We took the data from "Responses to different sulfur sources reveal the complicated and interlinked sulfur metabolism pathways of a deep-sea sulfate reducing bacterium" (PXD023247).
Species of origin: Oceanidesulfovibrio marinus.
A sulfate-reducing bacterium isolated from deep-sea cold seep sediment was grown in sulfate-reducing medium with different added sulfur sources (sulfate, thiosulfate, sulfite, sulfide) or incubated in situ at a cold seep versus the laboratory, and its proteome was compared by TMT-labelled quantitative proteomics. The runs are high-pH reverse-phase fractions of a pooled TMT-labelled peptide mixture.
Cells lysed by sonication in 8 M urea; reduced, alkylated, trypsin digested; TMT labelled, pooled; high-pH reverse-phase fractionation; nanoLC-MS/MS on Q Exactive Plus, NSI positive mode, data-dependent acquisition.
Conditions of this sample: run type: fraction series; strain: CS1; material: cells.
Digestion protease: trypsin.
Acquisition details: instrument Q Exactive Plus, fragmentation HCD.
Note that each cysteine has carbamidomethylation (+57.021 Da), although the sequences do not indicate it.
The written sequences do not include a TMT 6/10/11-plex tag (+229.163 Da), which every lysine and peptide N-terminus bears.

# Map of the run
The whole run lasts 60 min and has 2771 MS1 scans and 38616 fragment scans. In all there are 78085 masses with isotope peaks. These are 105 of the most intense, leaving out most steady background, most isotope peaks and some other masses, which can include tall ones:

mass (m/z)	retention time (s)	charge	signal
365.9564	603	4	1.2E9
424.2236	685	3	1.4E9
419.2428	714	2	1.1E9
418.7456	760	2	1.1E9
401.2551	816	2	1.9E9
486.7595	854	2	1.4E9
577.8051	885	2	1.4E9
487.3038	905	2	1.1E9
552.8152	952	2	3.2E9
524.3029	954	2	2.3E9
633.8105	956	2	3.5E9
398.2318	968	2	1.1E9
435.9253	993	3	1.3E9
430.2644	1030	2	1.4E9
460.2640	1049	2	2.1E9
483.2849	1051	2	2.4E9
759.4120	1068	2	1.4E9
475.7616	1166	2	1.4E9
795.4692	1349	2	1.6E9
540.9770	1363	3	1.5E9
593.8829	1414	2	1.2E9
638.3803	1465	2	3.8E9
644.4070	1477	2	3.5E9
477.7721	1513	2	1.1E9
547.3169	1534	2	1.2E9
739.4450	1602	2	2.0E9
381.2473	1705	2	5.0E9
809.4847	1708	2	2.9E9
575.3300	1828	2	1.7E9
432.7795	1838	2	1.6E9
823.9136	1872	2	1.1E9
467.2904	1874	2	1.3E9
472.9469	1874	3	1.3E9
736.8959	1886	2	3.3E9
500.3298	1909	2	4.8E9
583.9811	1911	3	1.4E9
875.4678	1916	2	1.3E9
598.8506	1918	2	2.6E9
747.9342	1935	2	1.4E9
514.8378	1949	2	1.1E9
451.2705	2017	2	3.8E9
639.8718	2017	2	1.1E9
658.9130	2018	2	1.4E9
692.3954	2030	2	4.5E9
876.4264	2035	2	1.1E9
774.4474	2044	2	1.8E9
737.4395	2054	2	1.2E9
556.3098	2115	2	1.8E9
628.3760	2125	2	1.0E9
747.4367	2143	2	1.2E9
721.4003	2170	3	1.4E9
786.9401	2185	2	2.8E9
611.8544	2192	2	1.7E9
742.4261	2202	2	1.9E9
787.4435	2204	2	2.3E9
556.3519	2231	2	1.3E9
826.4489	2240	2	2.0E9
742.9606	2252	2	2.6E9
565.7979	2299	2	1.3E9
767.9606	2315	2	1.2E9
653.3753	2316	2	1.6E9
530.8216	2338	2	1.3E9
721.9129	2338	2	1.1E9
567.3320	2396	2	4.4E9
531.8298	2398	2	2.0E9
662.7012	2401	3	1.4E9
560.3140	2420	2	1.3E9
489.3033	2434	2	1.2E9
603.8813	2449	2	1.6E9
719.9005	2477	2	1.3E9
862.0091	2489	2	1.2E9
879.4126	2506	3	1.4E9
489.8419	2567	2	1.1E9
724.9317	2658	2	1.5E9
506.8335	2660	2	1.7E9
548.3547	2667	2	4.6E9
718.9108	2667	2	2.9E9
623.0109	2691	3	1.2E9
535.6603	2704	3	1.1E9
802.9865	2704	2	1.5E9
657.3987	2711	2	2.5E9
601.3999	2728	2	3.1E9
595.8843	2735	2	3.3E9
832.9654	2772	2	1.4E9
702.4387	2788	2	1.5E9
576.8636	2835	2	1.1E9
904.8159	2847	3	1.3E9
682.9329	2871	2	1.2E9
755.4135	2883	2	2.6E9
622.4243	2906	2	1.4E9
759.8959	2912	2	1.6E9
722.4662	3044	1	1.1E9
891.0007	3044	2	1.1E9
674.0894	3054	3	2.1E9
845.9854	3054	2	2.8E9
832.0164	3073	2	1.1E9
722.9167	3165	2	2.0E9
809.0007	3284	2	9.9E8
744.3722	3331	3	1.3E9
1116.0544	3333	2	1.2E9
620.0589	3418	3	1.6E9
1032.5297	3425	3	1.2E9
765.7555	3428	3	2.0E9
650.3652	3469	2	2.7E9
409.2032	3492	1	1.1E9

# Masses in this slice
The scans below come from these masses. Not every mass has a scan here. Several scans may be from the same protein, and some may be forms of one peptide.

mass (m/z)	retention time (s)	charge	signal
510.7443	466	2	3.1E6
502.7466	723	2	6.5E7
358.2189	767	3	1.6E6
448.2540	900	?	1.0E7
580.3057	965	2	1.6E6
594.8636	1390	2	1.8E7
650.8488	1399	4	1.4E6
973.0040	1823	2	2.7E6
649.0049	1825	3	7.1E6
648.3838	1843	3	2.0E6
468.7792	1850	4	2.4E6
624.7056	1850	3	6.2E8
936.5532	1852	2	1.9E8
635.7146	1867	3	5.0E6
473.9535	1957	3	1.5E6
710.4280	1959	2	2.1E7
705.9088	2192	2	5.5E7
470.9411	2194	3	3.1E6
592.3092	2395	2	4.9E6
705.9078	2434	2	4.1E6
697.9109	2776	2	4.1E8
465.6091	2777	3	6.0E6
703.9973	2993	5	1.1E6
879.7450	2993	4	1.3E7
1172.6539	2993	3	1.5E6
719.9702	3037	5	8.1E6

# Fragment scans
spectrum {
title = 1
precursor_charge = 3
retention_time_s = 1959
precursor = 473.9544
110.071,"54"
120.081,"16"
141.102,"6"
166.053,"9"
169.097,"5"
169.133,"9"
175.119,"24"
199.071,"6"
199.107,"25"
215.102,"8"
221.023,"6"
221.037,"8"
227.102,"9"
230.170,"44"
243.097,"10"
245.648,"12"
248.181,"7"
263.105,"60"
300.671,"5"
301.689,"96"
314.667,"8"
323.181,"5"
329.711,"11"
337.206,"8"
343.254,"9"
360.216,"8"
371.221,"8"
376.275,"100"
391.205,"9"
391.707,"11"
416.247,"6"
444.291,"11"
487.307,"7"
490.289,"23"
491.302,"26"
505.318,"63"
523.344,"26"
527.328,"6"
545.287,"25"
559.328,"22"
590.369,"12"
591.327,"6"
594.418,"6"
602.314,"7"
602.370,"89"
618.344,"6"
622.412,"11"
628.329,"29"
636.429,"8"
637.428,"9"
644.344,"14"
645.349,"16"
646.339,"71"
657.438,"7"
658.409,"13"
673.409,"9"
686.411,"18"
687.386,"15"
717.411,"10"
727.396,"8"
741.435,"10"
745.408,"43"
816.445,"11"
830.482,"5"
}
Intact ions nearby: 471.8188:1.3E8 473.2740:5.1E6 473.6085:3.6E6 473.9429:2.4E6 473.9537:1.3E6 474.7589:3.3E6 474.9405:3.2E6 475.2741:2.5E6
Possible identities:
1. ITDVTAVDK [0.99]
From: Phytase-like domain-containing protein (E8L03_18070, A0ABX6NKG5)
Interpreted peaks:
230.170	whole tag
343.254	b1+
376.275	y1+
491.302	y2+
559.328	b3+
590.369	y3+
741.435	b5-H2O+
830.482	b6+
Probably mixed in: WETVAPEK/3 at m/z 473.28, with y2+ 505.318, y3+ 602.370, b3+ 646.339, y4+ 673.409, b4+ 745.408, b5+ 816.445

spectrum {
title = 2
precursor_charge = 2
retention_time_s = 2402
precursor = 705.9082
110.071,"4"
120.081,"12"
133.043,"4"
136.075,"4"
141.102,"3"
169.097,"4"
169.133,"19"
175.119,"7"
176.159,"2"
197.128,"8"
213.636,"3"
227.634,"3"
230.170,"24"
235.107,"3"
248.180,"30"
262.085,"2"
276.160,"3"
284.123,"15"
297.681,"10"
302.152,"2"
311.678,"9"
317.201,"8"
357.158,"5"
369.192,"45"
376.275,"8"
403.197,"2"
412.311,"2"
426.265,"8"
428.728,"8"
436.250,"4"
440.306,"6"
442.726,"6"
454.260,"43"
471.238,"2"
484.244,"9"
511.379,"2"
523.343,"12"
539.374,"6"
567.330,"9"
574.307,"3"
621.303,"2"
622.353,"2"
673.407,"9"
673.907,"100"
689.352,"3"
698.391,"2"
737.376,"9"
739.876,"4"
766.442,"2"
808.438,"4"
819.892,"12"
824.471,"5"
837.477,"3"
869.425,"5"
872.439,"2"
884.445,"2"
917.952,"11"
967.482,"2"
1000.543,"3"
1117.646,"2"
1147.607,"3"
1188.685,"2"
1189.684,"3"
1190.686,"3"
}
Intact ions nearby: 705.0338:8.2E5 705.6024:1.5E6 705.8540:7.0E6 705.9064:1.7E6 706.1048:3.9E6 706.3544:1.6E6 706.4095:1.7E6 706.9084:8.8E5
Possible identities:
1. PLVSM(ox)DFK [0.45]
From: Glyceraldehyde-3-phosphate dehydrogenase (gap, A0A6P1ZJK8), if the peptide is right
Interpreted peaks:
120.081	imm F
230.170	whole tag
376.275	y1+
412.311	a2+
440.306	b2+
511.379	a3+
523.343	y2+
539.374	b3+
673.907	p-CH4SO++
808.438	y5-CH4SO+
824.471	b6-CH4SO+
872.439	y5+

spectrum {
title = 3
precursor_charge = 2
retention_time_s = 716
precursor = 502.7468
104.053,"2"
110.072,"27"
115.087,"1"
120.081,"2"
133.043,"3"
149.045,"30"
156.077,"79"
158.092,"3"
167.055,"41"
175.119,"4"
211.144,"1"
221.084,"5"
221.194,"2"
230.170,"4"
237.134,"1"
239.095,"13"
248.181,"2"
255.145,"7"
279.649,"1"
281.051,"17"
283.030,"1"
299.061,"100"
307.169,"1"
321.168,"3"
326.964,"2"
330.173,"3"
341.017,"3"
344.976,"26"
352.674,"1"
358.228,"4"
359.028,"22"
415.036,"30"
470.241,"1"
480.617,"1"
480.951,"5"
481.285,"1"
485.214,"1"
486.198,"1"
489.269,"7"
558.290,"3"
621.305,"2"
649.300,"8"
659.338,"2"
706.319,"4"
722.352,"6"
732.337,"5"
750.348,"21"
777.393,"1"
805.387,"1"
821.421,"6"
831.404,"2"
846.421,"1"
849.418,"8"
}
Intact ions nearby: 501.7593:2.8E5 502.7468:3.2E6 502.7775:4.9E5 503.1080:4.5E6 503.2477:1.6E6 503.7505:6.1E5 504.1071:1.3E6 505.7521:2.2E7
Possible identities:
1. GAMCTVH [0.95]
From: Glyceraldehyde-3-phosphate dehydrogenase (gap, A0A6P1ZJK8)
Interpreted peaks:
104.053	imm M
110.072	imm H
133.043	imm C(cam)
156.077	y1+
230.170	whole tag
237.134	y2-H2O+
255.145	y2+
358.228	b2+
489.269	b3+
621.305	a4+
649.300	b4+
722.352	a5+
732.337	b5-H2O+
750.348	b5+
821.421	a6+
831.404	b6-H2O+
849.418	b6+

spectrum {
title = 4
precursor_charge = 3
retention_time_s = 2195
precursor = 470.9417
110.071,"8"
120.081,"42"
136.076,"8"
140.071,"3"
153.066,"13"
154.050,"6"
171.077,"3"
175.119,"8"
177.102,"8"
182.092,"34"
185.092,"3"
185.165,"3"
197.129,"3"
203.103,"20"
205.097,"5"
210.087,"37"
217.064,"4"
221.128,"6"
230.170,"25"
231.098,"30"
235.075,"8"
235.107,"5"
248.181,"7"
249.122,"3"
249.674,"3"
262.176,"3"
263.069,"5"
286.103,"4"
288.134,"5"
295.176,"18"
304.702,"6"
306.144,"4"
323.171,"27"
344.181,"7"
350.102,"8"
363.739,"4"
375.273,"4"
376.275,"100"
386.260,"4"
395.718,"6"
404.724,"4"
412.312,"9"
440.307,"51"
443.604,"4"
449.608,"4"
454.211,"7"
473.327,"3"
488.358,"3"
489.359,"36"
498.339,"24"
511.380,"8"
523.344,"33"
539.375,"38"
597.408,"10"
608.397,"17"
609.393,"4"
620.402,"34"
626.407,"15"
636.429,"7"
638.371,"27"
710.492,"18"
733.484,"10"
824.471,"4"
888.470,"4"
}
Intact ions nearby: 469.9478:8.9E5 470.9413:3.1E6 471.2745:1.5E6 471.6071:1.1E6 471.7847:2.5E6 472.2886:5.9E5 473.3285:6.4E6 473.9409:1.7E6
Possible identities:
1. PLVSM(ox)DFK [0.99]
From: Glyceraldehyde-3-phosphate dehydrogenase (gap, A0A6P1ZJK8)
Interpreted peaks:
120.081	imm F
230.170	whole tag
262.176	y2++
350.102	internal SM(ox)D
376.275	y1+
412.312	a2+
440.307	b2+
449.608	p-CH4SO+++
511.380	a3+
523.344	y2+
539.375	b3+
608.397	b4-H2O+
626.407	b4+
638.371	y3+
824.471	b6-CH4SO+
888.470	b6+

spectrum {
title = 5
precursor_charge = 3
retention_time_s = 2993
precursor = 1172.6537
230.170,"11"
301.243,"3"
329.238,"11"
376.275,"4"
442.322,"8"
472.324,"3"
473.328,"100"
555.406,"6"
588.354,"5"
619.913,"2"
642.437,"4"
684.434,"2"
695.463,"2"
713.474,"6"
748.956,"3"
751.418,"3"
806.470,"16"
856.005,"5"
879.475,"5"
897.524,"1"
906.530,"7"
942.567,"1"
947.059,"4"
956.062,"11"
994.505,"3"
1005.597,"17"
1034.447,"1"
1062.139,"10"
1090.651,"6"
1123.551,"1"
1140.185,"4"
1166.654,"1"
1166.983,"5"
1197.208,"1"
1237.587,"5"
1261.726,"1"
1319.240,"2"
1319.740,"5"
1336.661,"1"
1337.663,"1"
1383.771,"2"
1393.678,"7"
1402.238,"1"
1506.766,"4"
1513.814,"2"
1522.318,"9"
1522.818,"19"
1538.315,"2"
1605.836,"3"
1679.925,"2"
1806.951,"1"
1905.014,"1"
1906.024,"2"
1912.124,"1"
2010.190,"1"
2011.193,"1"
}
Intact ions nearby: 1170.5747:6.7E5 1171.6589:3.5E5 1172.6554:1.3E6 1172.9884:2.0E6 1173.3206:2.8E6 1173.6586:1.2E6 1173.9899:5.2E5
Possible identities:
1. VIISAPAKEEDVTVVLGVNEDQYDPK [0.99]
From: Glyceraldehyde-3-phosphate dehydrogenase (gap, A0A6P1ZJK8)
Interpreted peaks:
230.170	whole tag
301.243	a1+
329.238	b1+
376.275	y1+
442.322	b2+
473.328	y2+
555.406	b3+
588.354	y3+
619.913	b8++
642.437	b4+
684.434	b9++
695.463	b5-H2O+
713.474	b5+
748.956	b10++
751.418	y4+
806.470	b11++
856.005	b12++
879.475	y5+
897.524	b13-H2O++
906.530	b13++
947.059	b14-H2O++
956.062	b14++
994.505	y6+
1005.597	b15++
1062.139	b16++
1090.651	b17++
1123.551	y7+
1140.185	b18++
1166.654	p-H2O+++
1166.983	p-NH3+++
1197.208	b19++
1237.587	y8+
1261.726	b20++
1319.240	b21++
1319.740	b21++ isotope
1336.661	y9+
1337.663	y9+ isotope
1393.678	y10+
1402.238	y21++
1506.766	y11+
1513.814	b24-NH3++
1522.318	b24++
1522.818	b24++ isotope
1605.836	y12+
1905.014	y15+
1906.024	y15+ isotope
2010.190	b15+
2011.193	b15+ isotope

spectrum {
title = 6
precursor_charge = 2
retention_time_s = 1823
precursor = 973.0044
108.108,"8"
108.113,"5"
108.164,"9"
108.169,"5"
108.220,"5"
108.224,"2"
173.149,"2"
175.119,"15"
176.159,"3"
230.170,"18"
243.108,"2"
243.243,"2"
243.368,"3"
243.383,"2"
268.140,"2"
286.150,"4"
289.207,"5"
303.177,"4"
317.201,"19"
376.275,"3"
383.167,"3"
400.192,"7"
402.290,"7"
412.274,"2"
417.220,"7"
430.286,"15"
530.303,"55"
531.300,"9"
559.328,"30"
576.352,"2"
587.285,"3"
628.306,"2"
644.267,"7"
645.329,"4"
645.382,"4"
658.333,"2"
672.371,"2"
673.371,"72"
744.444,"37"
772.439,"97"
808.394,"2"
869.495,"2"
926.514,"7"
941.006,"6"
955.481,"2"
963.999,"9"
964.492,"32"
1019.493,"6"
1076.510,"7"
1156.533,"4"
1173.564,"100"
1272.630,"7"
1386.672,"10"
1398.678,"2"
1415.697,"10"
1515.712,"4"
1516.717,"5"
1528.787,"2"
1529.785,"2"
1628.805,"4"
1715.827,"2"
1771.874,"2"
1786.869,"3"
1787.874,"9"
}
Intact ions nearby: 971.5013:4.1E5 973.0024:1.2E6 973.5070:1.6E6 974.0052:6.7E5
Possible identities:
1. SLENVPGPNYDINQR [0.99]
From: Uncharacterized protein (DQK91_02550, A0A6P1ZMS7)
Interpreted peaks:
175.119	y1+
230.170	whole tag
243.108	internal NQ
286.150	y2-NH3+
289.207	a1+
303.177	y2+
317.201	b1+
400.192	y3-NH3+
402.290	a2+
412.274	b2-H2O+
417.220	y3+
430.286	b2+
530.303	y4+
559.328	b3+
587.285	y10++
628.306	y5-NH3+
644.267	internal PGPNYD
645.329	y5+
673.371	b4+
744.444	a5+
772.439	b5+
808.394	y6+
869.495	b6+
926.514	b7+
963.999	p-H2O++
964.492	p-NH3++
1019.493	y8+
1076.510	y9+
1156.533	y10-NH3+
1173.564	y10+
1272.630	y11+
1386.672	y12+
1398.678	b11-NH3+
1415.697	b11+
1515.712	y13+
1516.717	y13+ isotope
1528.787	b12+
1529.785	b12+ isotope
1628.805	y14+

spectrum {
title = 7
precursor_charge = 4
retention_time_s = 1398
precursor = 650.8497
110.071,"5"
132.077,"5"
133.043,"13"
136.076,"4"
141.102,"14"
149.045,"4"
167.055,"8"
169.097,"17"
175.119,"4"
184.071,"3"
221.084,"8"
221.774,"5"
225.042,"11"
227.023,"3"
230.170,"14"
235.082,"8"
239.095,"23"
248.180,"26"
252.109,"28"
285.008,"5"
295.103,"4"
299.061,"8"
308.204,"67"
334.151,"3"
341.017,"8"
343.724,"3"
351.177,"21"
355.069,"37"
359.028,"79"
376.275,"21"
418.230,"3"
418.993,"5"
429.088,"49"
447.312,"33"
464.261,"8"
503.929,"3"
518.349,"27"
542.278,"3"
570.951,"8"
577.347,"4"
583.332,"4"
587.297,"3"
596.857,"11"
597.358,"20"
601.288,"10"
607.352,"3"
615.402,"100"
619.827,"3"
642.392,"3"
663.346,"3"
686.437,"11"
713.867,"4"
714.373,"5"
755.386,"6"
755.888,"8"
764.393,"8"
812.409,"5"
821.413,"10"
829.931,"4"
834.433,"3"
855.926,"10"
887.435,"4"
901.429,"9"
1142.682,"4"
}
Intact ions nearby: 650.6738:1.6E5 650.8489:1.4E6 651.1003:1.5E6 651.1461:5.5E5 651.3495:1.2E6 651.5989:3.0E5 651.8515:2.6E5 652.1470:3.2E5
Possible identities:
1. NHVIISNASCTTNCLAPAAK [0.99]
From: Glyceraldehyde-3-phosphate dehydrogenase (gap, A0A6P1ZJK8)
Interpreted peaks:
110.071	imm H
133.043	imm C(cam)
230.170	whole tag
308.204	y4++
343.724	y5++
376.275	y1+
447.312	y2+
518.349	y3+
583.332	b9++
615.402	y4+
663.346	b10++
686.437	y5+
713.867	b11++
714.373	b11++ isotope
755.386	b12-H2O++
755.888	b12-H2O++ isotope
764.393	b12++
812.409	b13-H2O++
821.413	b13++
901.429	b14++

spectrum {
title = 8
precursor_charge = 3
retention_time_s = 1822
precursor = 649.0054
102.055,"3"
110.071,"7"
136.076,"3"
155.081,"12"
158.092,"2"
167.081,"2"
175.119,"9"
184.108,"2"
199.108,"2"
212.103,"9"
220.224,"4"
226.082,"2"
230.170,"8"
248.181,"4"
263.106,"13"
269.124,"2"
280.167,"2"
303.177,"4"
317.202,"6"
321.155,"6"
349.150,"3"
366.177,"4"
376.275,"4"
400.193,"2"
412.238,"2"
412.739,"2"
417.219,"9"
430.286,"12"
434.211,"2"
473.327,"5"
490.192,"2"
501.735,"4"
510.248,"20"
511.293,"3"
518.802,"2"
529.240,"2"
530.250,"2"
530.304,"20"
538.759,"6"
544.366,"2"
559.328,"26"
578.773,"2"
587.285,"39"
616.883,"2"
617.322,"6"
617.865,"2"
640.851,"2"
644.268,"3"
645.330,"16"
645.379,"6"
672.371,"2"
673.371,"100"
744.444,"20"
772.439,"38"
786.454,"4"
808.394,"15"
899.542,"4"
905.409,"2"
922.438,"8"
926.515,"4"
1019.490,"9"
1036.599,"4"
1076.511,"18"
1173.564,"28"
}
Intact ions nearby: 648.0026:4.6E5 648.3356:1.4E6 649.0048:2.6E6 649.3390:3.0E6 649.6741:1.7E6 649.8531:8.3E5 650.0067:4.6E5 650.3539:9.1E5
The same neutral mass as scan 6, at another charge and at about the same time. The peaks in common include scan 6's y3+, y4+, y5+, y6+, y8+, y9+, y10+ and y10++.
Possible identities:
1. SLENVPGPNYDINQR [0.99]
From: Uncharacterized protein (DQK91_02550, A0A6P1ZMS7)
Interpreted peaks:
102.055	imm E
136.076	imm Y
155.081	internal PG
158.092	y1-NH3+
175.119	y1+
184.108	internal PN-CO
212.103	internal PN
230.170	whole tag
269.124	internal GPN
303.177	y2+
317.202	b1+
366.177	internal PGPN
400.193	y3-NH3+
417.219	y3+
430.286	b2+
490.192	internal PNYD
501.735	y8-NH3++
510.248	y8++
529.240	internal PGPNY
530.250	y9-NH3++
530.304	y4+
538.759	y9++
559.328	b3+
578.773	y10-NH3++
587.285	y10++
644.268	internal PGPNYD
645.330	y5+
645.379	a4+
673.371	b4+
744.444	a5+
772.439	b5+
808.394	y6+
905.409	y7-NH3+
922.438	y7+
926.515	b7+
1019.490	y8+
1076.511	y9+
1173.564	y10+

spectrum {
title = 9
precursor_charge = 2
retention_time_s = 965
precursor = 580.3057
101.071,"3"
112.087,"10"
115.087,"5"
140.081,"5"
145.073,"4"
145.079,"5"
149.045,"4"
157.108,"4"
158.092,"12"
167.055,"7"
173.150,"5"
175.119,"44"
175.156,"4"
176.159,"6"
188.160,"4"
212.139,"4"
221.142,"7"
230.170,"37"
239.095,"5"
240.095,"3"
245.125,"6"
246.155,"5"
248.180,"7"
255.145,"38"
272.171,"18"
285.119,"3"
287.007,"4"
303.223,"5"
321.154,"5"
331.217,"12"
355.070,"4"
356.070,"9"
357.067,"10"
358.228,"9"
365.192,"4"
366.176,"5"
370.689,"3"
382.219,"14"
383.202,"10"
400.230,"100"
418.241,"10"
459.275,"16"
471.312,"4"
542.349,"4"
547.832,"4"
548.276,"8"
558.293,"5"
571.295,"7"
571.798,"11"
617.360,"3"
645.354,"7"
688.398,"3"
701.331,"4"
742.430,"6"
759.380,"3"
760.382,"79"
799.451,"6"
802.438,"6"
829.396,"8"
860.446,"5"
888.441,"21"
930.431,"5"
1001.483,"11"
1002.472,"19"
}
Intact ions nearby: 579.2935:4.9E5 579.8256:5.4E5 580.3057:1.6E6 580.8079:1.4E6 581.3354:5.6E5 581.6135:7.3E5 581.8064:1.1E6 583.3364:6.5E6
Possible identities:
1. TQWDQPR [0.99]
From: Inositol-1-monophosphatase (E8L03_03910, A0ABX6NMF6)
Interpreted peaks:
101.071	imm Q
112.087	imm R-NH3
157.108	y1-H2O+
158.092	y1-NH3+
175.119	y1+
230.170	whole tag
255.145	y2-NH3+
272.171	y2+
303.223	a1+
331.217	b1+
382.219	y3-H2O+
383.202	y3-NH3+
400.230	y3+
459.275	b2+
571.295	p-H2O++
571.798	p-NH3++
617.360	a3+
645.354	b3+
701.331	y5+
760.382	b4+
829.396	y6+
860.446	a5+
888.441	b5+
Probably mixed in: QLAAEGVSR/2 at m/z 580.33, with y4+ 418.241, b2+ 471.312, b3+ 542.349, b5+ 742.430, b6+ 799.451, y8+ 802.438

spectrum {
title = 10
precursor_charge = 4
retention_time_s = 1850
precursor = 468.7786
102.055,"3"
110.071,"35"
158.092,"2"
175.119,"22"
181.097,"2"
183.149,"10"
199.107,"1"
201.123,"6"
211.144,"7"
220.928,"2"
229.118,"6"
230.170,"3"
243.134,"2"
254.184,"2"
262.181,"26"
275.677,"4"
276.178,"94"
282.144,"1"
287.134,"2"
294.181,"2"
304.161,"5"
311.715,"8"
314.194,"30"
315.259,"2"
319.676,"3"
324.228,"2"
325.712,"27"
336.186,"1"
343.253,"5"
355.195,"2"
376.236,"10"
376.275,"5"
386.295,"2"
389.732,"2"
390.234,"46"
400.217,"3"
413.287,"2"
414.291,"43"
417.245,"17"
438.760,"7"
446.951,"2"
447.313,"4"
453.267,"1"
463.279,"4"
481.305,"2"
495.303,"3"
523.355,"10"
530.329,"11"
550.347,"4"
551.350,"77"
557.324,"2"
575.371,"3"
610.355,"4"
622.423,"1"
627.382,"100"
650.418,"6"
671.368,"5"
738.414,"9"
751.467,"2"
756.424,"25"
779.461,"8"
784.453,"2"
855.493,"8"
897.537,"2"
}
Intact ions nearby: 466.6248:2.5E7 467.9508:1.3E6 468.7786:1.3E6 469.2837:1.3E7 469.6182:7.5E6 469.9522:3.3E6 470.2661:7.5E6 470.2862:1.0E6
Possible identities:
1. AAGQNIIPTTTGAAK [0.90]
From: Glyceraldehyde-3-phosphate dehydrogenase (gap, A0A6P1ZJK8)
Interpreted peaks:
230.170	whole tag
376.275	y1+
447.313	y2+
557.324	b4+
575.371	y4+
671.368	b5+
784.453	b6+
897.537	b7+
Probably mixed in: LAHVEPILER/3 at m/z 469.28, with y1+ 175.119, y2+ 304.161, b2+ 414.291, y3+ 417.245, y4+ 530.329, b3+ 551.350, y5+ 627.382, b4+ 650.418, y6+ 756.424, b5+ 779.461, y7+ 855.493

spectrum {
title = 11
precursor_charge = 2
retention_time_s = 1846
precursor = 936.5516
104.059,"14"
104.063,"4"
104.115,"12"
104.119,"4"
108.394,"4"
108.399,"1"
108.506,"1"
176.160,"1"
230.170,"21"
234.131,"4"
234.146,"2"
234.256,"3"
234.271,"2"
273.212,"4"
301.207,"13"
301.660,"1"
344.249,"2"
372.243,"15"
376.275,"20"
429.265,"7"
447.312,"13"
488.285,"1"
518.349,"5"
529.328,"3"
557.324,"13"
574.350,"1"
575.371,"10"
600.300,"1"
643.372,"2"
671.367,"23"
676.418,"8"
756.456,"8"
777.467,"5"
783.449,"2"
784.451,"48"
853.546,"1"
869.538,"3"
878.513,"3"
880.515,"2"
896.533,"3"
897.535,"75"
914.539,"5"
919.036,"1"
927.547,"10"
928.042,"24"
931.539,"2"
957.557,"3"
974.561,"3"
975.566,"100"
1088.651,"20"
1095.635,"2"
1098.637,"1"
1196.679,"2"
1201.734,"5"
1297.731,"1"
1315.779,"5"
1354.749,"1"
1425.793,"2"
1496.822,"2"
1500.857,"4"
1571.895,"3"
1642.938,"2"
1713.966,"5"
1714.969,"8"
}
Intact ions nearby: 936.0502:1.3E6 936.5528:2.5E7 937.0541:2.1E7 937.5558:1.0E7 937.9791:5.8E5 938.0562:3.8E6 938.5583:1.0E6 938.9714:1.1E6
The same neutral mass as scan 10, in a different charge state and at about the same time. The peaks in common include that scan's b4+, b5+, b6+, b7+, y1+, y2+ and y4+.
Possible identities:
1. AAGQNIIPTTTGAAK [0.99]
From: Glyceraldehyde-3-phosphate dehydrogenase (gap, A0A6P1ZJK8)
Interpreted peaks:
230.170	whole tag
273.212	a1+
301.207	b1+
344.249	a2+
372.243	b2+
376.275	y1+
429.265	b3+
447.312	y2+
488.285	y8++
518.349	y3+
529.328	a4+
557.324	b4+
575.371	y4+
643.372	a5+
671.367	b5+
676.418	y5+
756.456	a6+
777.467	y6+
784.451	b6+
869.538	a7+
878.513	y7+
880.515	b7-NH3+
897.535	b7+
927.547	p-H2O++
928.042	p-NH3++
957.557	y8-H2O+
975.566	y8+
1088.651	y9+
1095.635	b9+
1196.679	b10+
1201.734	y10+
1297.731	b11+
1315.779	y11+
1354.749	b12+
1425.793	b13+
1496.822	b14+
1500.857	y13+
1571.895	y14+

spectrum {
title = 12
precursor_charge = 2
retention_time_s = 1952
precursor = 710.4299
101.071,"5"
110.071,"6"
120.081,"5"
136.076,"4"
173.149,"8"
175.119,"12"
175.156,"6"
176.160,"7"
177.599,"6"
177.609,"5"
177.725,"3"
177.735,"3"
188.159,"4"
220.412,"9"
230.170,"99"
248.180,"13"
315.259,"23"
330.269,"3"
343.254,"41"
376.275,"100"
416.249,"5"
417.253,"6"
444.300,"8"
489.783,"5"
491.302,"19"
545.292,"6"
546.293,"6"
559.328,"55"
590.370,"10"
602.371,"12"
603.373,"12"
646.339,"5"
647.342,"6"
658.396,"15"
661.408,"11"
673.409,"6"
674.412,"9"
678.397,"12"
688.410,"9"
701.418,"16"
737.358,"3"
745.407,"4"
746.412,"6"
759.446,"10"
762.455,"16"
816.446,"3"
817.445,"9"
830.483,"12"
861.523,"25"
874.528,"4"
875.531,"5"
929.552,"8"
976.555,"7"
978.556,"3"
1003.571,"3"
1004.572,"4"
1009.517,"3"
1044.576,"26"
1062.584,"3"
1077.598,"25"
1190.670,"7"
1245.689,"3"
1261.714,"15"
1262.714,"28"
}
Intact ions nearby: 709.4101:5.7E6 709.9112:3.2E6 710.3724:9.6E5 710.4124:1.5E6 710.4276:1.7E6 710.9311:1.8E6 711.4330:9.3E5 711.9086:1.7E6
The same neutral mass as scan 1, at another charge and at about the same time. Recurring here: that scan's b1+, b3+, b6+, y1+, y2+ and y3+.
Possible identities:
1. ITDVTAVDK [0.99]
From: Phytase-like domain-containing protein (E8L03_18070, A0ABX6NKG5)
Interpreted peaks:
230.170	whole tag
315.259	a1+
343.254	b1+
376.275	y1+
444.300	b2+
491.302	y2+
559.328	b3+
590.370	y3+
658.396	b4+
661.408	y4+
701.418	p-H2O++
759.446	b5+
762.455	y5+
830.483	b6+
861.523	y6+
929.552	b7+
976.555	y7+
1044.576	b8+
1077.598	y8+
Probably mixed in: WETVAPEK/2 at m/z 709.41, with b2+ 545.292, y3+ 602.371, b3+ 646.339, y4+ 673.409, b4+ 745.407, b5+ 816.446

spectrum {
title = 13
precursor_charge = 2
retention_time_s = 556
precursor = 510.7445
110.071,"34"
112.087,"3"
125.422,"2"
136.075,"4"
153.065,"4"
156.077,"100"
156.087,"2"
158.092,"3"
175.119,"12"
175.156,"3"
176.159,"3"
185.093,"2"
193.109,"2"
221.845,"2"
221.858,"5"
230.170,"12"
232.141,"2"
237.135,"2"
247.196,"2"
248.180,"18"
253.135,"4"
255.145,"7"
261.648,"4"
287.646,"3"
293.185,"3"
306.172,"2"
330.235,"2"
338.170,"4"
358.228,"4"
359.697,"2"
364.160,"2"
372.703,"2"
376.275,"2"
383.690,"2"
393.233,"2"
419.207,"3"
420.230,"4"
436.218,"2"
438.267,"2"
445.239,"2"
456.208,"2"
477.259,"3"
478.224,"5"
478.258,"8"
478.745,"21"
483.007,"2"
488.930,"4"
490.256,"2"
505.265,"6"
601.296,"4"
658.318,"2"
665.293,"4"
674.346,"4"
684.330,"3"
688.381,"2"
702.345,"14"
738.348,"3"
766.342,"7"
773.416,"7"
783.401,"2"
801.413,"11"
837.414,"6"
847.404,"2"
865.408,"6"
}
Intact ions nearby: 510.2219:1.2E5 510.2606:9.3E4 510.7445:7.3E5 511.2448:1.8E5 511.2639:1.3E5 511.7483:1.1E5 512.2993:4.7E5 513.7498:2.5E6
Compared with scan 3, the neutral mass is about 16.00 Da heavier. The peaks in common include that scan's b2+, y1+ and y2+. Moved by the same mass: scan 3's b3+ to 505.265, b4+ to 665.293, b5+ to 766.342, b6+ to 865.408.
Possible identities:
1. GAM(ox)CTVH [0.98]
From: Glyceraldehyde-3-phosphate dehydrogenase (gap, A0A6P1ZJK8)
Interpreted peaks:
110.071	imm H
156.077	y1+
230.170	whole tag
237.135	y2-H2O+
255.145	y2+
330.235	a2+
358.228	b2+
478.745	p-CH4SO++
505.265	b3+
601.296	b4-CH4SO+
665.293	b4+
702.345	b5-CH4SO+
738.348	a5+
766.342	b5+
801.413	b6-CH4SO+
837.414	a6+
847.404	b6-H2O+
865.408	b6+

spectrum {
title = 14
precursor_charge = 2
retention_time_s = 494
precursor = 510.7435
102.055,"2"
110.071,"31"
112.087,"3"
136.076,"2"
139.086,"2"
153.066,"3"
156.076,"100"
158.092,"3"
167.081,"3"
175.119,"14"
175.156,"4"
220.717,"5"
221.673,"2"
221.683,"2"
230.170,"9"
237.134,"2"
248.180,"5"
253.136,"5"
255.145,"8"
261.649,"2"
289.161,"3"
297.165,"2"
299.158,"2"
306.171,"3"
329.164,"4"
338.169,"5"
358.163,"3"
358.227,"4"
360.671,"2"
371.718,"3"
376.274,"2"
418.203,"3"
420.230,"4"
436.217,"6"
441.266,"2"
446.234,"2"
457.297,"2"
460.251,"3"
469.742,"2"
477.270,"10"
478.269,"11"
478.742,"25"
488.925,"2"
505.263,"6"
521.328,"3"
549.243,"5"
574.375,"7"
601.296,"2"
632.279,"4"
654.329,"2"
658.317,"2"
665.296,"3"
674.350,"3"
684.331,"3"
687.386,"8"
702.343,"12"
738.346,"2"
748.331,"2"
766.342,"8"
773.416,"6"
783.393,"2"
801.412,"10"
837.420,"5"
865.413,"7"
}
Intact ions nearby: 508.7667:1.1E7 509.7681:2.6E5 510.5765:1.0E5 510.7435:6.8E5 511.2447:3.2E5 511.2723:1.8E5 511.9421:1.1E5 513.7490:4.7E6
The same precursor as scan 13. The peaks in common include scan 13's b2+, b3+, b4+, b5+, b6+, y1+ and y2+.
Possible identities:
1. GAM(ox)CTVH [0.98]
From: Glyceraldehyde-3-phosphate dehydrogenase (gap, A0A6P1ZJK8)
Interpreted peaks:
110.071	imm H
156.076	y1+
230.170	whole tag
237.134	y2-H2O+
255.145	y2+
358.227	b2+
441.266	b3-CH4SO+
477.270	a3+
478.742	p-CH4SO++
505.263	b3+
601.296	b4-CH4SO+
665.296	b4+
702.343	b5-CH4SO+
738.346	a5+
748.331	b5-H2O+
766.342	b5+
801.412	b6-CH4SO+
837.420	a6+
865.413	b6+

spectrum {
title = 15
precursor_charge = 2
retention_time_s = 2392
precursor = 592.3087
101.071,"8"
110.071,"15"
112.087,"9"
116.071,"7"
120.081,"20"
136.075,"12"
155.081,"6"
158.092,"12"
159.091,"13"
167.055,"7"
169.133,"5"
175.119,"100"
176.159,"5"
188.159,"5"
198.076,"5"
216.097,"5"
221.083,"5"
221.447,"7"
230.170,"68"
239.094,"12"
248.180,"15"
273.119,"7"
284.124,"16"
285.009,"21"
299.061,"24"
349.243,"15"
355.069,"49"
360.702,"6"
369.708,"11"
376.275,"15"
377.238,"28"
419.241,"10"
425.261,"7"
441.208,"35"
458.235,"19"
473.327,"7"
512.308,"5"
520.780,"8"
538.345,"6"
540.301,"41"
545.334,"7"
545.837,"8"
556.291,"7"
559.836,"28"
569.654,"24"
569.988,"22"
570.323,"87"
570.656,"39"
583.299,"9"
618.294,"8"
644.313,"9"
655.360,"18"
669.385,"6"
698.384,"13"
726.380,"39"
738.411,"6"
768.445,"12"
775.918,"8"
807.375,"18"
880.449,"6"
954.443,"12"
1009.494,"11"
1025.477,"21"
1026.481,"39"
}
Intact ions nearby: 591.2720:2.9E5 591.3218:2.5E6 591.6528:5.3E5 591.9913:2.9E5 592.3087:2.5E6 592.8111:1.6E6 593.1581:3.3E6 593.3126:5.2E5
Possible identities:
1. FYWPGER [0.95]
From: Phytase-like domain-containing protein (E8L03_18070, A0ABX6NKG5)
Interpreted peaks:
112.087	imm R-NH3
120.081	imm F
136.075	imm Y
158.092	y1-NH3+
159.091	imm W
175.119	y1+
230.170	whole tag
284.124	internal PGE
349.243	a1+
377.238	b1+
441.208	y4-NH3+
458.235	y4+
512.308	a2+
540.301	b2+
583.299	p-H2O++
644.313	y5+
698.384	a3+
726.380	b3+
807.375	y6+
880.449	b5+
1009.494	b6+

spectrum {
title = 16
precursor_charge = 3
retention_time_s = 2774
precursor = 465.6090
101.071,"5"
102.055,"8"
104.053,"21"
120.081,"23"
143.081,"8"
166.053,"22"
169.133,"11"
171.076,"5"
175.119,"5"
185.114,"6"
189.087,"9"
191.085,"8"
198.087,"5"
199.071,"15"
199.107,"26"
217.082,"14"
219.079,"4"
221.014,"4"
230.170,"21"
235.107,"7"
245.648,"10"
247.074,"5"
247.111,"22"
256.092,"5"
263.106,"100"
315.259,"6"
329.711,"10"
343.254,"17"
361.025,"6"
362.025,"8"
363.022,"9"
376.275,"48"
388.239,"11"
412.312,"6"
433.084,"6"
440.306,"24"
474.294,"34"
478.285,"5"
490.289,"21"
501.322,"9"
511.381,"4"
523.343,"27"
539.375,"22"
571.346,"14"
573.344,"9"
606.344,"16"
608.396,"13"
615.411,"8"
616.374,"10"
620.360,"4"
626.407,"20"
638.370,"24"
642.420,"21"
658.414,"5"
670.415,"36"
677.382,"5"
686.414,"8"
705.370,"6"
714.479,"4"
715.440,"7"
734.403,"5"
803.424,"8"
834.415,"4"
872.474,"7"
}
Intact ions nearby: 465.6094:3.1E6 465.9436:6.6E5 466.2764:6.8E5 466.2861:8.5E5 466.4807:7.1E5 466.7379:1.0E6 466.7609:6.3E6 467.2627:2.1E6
Relative to scan 4, the neutral mass is about 16.00 Da lighter. The peaks in common include that scan's b2+, b3+, b4+, y1+, y2+ and y3+. Moved by the same mass: that scan's b6+ to 872.474.
Possible identities:
1. PLVSMDFK [0.99]
From: Glyceraldehyde-3-phosphate dehydrogenase (gap, A0A6P1ZJK8)
Interpreted peaks:
104.053	imm M
120.081	imm F
230.170	whole tag
376.275	y1+
412.312	a2+
440.306	b2+
511.381	a3+
523.343	y2+
539.375	b3+
608.396	b4-H2O+
620.360	y3-H2O+
626.407	b4+
638.370	y3+
872.474	b6+

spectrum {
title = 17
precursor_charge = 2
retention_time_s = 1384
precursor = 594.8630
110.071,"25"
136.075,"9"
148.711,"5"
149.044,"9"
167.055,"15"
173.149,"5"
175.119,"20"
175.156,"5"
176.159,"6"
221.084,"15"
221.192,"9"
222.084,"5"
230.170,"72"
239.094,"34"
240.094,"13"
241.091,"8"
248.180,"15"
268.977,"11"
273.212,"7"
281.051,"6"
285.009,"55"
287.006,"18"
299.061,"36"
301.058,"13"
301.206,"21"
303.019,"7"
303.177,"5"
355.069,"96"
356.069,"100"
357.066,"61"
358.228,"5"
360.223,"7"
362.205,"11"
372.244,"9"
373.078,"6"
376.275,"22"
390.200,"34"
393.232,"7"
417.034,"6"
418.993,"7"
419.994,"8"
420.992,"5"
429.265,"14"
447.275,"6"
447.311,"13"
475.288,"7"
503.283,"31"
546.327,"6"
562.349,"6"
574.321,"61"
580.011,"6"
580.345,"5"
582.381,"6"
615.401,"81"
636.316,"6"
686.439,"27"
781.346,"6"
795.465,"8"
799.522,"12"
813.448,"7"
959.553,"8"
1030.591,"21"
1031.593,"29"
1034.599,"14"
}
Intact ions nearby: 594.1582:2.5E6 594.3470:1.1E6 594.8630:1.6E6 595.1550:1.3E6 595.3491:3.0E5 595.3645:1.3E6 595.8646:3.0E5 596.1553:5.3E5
Compared with scan 7, the neutral mass is about 1411.66 Da lighter. The peaks in common include scan 7's y1+, y2+, y4+ and y5+.
Possible identities:
1. CLAPAAK [0.95]
From: Glyceraldehyde-3-phosphate dehydrogenase (gap, A0A6P1ZJK8)
Interpreted peaks:
230.170	whole tag
362.205	a1+
376.275	y1+
390.200	b1+
447.311	y2+
475.288	a2+
503.283	b2+
546.327	a3+
574.321	b3+
615.401	y4+
686.439	y5+
799.522	y6+
813.448	b6+

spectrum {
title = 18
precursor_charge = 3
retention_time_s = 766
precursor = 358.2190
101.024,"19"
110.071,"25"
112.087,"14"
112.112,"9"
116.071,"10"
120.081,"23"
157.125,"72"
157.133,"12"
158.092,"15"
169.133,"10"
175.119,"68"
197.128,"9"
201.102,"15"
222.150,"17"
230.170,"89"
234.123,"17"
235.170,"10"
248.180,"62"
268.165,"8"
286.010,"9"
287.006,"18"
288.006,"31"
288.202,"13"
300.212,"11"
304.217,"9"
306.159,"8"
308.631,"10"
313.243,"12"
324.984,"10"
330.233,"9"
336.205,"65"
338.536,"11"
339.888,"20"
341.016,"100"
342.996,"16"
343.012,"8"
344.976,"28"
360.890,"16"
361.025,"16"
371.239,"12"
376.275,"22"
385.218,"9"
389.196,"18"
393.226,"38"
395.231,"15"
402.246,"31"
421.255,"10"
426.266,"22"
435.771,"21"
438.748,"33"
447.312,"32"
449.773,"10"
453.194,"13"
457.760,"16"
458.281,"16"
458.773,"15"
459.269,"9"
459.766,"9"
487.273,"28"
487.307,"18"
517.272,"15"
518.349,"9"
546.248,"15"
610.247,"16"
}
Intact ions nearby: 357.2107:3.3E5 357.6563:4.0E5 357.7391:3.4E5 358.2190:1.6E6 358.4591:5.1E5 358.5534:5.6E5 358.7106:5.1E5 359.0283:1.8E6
Possible identities:
1. GRLDNLR [0.85]
From: Uncharacterized protein (E8L03_19275, A0ABX6NJU7)
Interpreted peaks:
112.087	imm R-NH3
158.092	y1-NH3+
175.119	y1+
222.150	b2++
230.170	whole tag
288.202	y2+
336.205	b4++
385.218	y3-NH3+
393.226	b5++
402.246	y3+
426.266	b2-NH3+
449.773	b6++
517.272	y4+

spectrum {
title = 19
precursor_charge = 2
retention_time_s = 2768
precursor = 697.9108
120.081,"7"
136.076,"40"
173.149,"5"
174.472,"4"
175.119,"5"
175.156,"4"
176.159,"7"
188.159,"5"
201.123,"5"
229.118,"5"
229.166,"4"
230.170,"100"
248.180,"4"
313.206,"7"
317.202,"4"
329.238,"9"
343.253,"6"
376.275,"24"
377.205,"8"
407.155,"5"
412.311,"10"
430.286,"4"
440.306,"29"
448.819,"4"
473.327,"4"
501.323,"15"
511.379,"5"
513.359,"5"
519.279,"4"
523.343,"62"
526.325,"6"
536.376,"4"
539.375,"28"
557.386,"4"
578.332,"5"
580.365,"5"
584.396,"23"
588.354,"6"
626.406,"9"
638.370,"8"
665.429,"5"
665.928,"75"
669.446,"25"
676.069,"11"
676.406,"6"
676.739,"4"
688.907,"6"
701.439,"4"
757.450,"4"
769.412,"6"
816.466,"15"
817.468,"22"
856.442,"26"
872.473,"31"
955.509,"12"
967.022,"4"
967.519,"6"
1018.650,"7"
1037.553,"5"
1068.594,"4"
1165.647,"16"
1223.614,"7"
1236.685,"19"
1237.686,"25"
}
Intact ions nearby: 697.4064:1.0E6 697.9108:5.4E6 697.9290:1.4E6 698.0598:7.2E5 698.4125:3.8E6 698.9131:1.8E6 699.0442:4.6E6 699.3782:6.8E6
The same neutral mass as scan 16, at another charge and at about the same time. Shared peaks include scan 16's b2+, b3+, b4+, b6+, y1+, y2+ and y3+.
Possible identities:
1. PLVSMDFK [0.99]
From: Glyceraldehyde-3-phosphate dehydrogenase (gap, A0A6P1ZJK8)
Interpreted peaks:
120.081	imm F
230.170	whole tag
376.275	y1+
412.311	a2+
440.306	b2+
511.379	a3+
523.343	y2+
539.375	b3+
626.406	b4+
638.370	y3+
688.907	p-H2O++
757.450	b5+
769.412	y4+
856.442	y5+
872.473	b6+
955.509	y6+
1068.594	y7+

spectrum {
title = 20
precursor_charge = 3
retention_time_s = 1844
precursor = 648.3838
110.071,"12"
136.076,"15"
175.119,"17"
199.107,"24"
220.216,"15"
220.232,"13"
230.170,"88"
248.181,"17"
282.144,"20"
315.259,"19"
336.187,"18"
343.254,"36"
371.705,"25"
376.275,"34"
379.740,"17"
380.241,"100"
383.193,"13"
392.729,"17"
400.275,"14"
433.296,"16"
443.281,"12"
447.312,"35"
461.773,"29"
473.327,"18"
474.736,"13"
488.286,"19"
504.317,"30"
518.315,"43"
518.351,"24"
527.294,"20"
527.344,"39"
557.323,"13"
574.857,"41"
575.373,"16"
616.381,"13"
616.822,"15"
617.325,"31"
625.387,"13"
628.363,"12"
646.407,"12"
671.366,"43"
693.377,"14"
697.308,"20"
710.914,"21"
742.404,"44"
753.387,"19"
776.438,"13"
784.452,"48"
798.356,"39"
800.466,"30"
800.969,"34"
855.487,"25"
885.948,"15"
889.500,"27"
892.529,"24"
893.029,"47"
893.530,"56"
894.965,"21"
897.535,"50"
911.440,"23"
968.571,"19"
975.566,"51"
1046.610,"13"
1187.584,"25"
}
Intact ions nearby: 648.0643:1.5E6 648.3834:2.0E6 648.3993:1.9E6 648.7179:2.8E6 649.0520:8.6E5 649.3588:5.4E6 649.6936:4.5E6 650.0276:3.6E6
Relative to scan 11, this peptide measures about 71.04 Da heavier. Recurring here: scan 11's b4+, b5+, b6+ and b7+. Shifted by that mass: scan 11's y1+ to 447.312 (y2+ here), y2+ to 518.351 (y3+ here), y4+ to 646.407 (y5+ here), y8+ to 1046.610 (y9+ here).
Possible identities:
1. AAGQNIIPTTTGAAKA [0.90]
From: Glyceraldehyde-3-phosphate dehydrogenase (gap, A0A6P1ZJK8)
Interpreted peaks:
230.170	whole tag
447.312	y2+
518.351	y3+
557.323	b4+
646.407	y5+
671.366	b5+
784.452	b6+
897.535	b7+
1046.610	y9+

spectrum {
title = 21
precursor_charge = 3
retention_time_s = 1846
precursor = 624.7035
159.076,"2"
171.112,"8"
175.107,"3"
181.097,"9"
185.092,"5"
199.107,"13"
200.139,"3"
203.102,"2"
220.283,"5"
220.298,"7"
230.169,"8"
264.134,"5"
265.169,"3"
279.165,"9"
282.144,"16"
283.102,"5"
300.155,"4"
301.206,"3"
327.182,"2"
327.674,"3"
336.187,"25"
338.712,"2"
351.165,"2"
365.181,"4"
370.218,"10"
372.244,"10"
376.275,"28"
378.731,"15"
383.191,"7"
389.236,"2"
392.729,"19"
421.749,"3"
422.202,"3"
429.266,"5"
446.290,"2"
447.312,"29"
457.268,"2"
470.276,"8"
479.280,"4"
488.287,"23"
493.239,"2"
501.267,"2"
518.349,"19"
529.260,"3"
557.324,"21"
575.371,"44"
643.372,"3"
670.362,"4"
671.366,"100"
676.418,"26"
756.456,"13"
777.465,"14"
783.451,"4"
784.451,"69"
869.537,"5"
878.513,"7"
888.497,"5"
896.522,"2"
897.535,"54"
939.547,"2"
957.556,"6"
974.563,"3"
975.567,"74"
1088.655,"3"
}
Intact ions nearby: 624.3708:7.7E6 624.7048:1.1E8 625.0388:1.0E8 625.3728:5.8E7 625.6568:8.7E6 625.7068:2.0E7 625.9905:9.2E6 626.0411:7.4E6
Same neutral mass as scan 11, in a different charge state and at about the same time. Recurring here: that scan's y3+, y4+, y5+, y6+, y7+, y8+, y8++ and y9+.
Possible identities:
1. AAGQNIIPTTTGAAK [0.99]
From: Glyceraldehyde-3-phosphate dehydrogenase (gap, A0A6P1ZJK8)
Interpreted peaks:
159.076	internal TG
171.112	internal PT-CO
175.107	internal TT-CO
181.097	internal PT-H2O
185.092	internal TT-H2O
199.107	internal PT
203.102	internal TT
230.169	whole tag
282.144	internal PTT-H2O
300.155	internal PTT
301.206	b1+
338.712	y5++
372.244	b2+
376.275	y1+
389.236	y6++
429.266	b3+
447.312	y2+
479.280	y8-H2O++
488.287	y8++
518.349	y3+
529.260	internal PTTTGA
557.324	b4+
575.371	y4+
643.372	a5+
671.366	b5+
676.418	y5+
756.456	a6+
777.465	y6+
784.451	b6+
869.537	a7+
878.513	y7+
897.535	b7+
957.556	y8-H2O+
975.567	y8+
1088.655	y9+

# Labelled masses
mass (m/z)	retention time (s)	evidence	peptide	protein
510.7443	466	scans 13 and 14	GAM(ox)CTVH	gap
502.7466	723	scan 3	GAMCTVH	gap
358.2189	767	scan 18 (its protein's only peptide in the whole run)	GRLDNLR	Uncharacterized protein (A0ABX6NJU7) (rests on one peptide)
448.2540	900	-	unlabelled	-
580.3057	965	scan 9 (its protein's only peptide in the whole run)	TQWDQPR	Inositol-1-monophosphatase (A0ABX6NMF6) (rests on one peptide)
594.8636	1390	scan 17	CLAPAAK	gap
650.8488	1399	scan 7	NHVIISNASCTTNCLAPAAK	gap
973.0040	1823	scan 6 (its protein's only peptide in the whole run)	SLENVPGPNYDINQR	Uncharacterized protein (A0A6P1ZMS7) (rests on one peptide)
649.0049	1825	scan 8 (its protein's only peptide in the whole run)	SLENVPGPNYDINQR	Uncharacterized protein (A0A6P1ZMS7) (rests on one peptide)
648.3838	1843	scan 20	AAGQNIIPTTTGAAKA	gap
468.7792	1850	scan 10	AAGQNIIPTTTGAAK	gap
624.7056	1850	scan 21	AAGQNIIPTTTGAAK	gap
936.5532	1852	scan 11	AAGQNIIPTTTGAAK	gap
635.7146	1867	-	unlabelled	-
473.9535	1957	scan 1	ITDVTAVDK	Phytase-like domain-containing protein (A0ABX6NKG5)
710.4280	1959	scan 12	ITDVTAVDK	Phytase-like domain-containing protein (A0ABX6NKG5)
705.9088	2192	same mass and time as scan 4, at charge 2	PLVSM(ox)DFK	gap
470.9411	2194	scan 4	PLVSM(ox)DFK	gap
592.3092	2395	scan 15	FYWPGER	Phytase-like domain-containing protein (A0ABX6NKG5)
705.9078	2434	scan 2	PLVSM(ox)DFK (only a guess)	gap, if the peptide is right
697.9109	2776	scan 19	PLVSMDFK	gap
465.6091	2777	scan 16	PLVSMDFK	gap
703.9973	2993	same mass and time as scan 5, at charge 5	VIISAPAKEEDVTVVLGVNEDQYDPK	gap
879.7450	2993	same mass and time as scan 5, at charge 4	VIISAPAKEEDVTVVLGVNEDQYDPK	gap
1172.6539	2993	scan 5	VIISAPAKEEDVTVVLGVNEDQYDPK	gap
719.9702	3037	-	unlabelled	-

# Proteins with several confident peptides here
- Scans 1, 12 and 15: 2 peptides of Phytase-like domain-containing protein (E8L03_18070, A0ABX6NKG5). These scans cover residues 238-246 and 255-261 of its 375 residues.
- Scans 3, 4, 5, 7, 10, 11, 13, 14, 16, 17, 19, 20 and 21: 7 peptides of Glyceraldehyde-3-phosphate dehydrogenase (gap, A0A6P1ZJK8). These scans cover residues 120-165, 176-182, 203-218 and 282-289 of its 338 residues. Scan 2 may belong here too.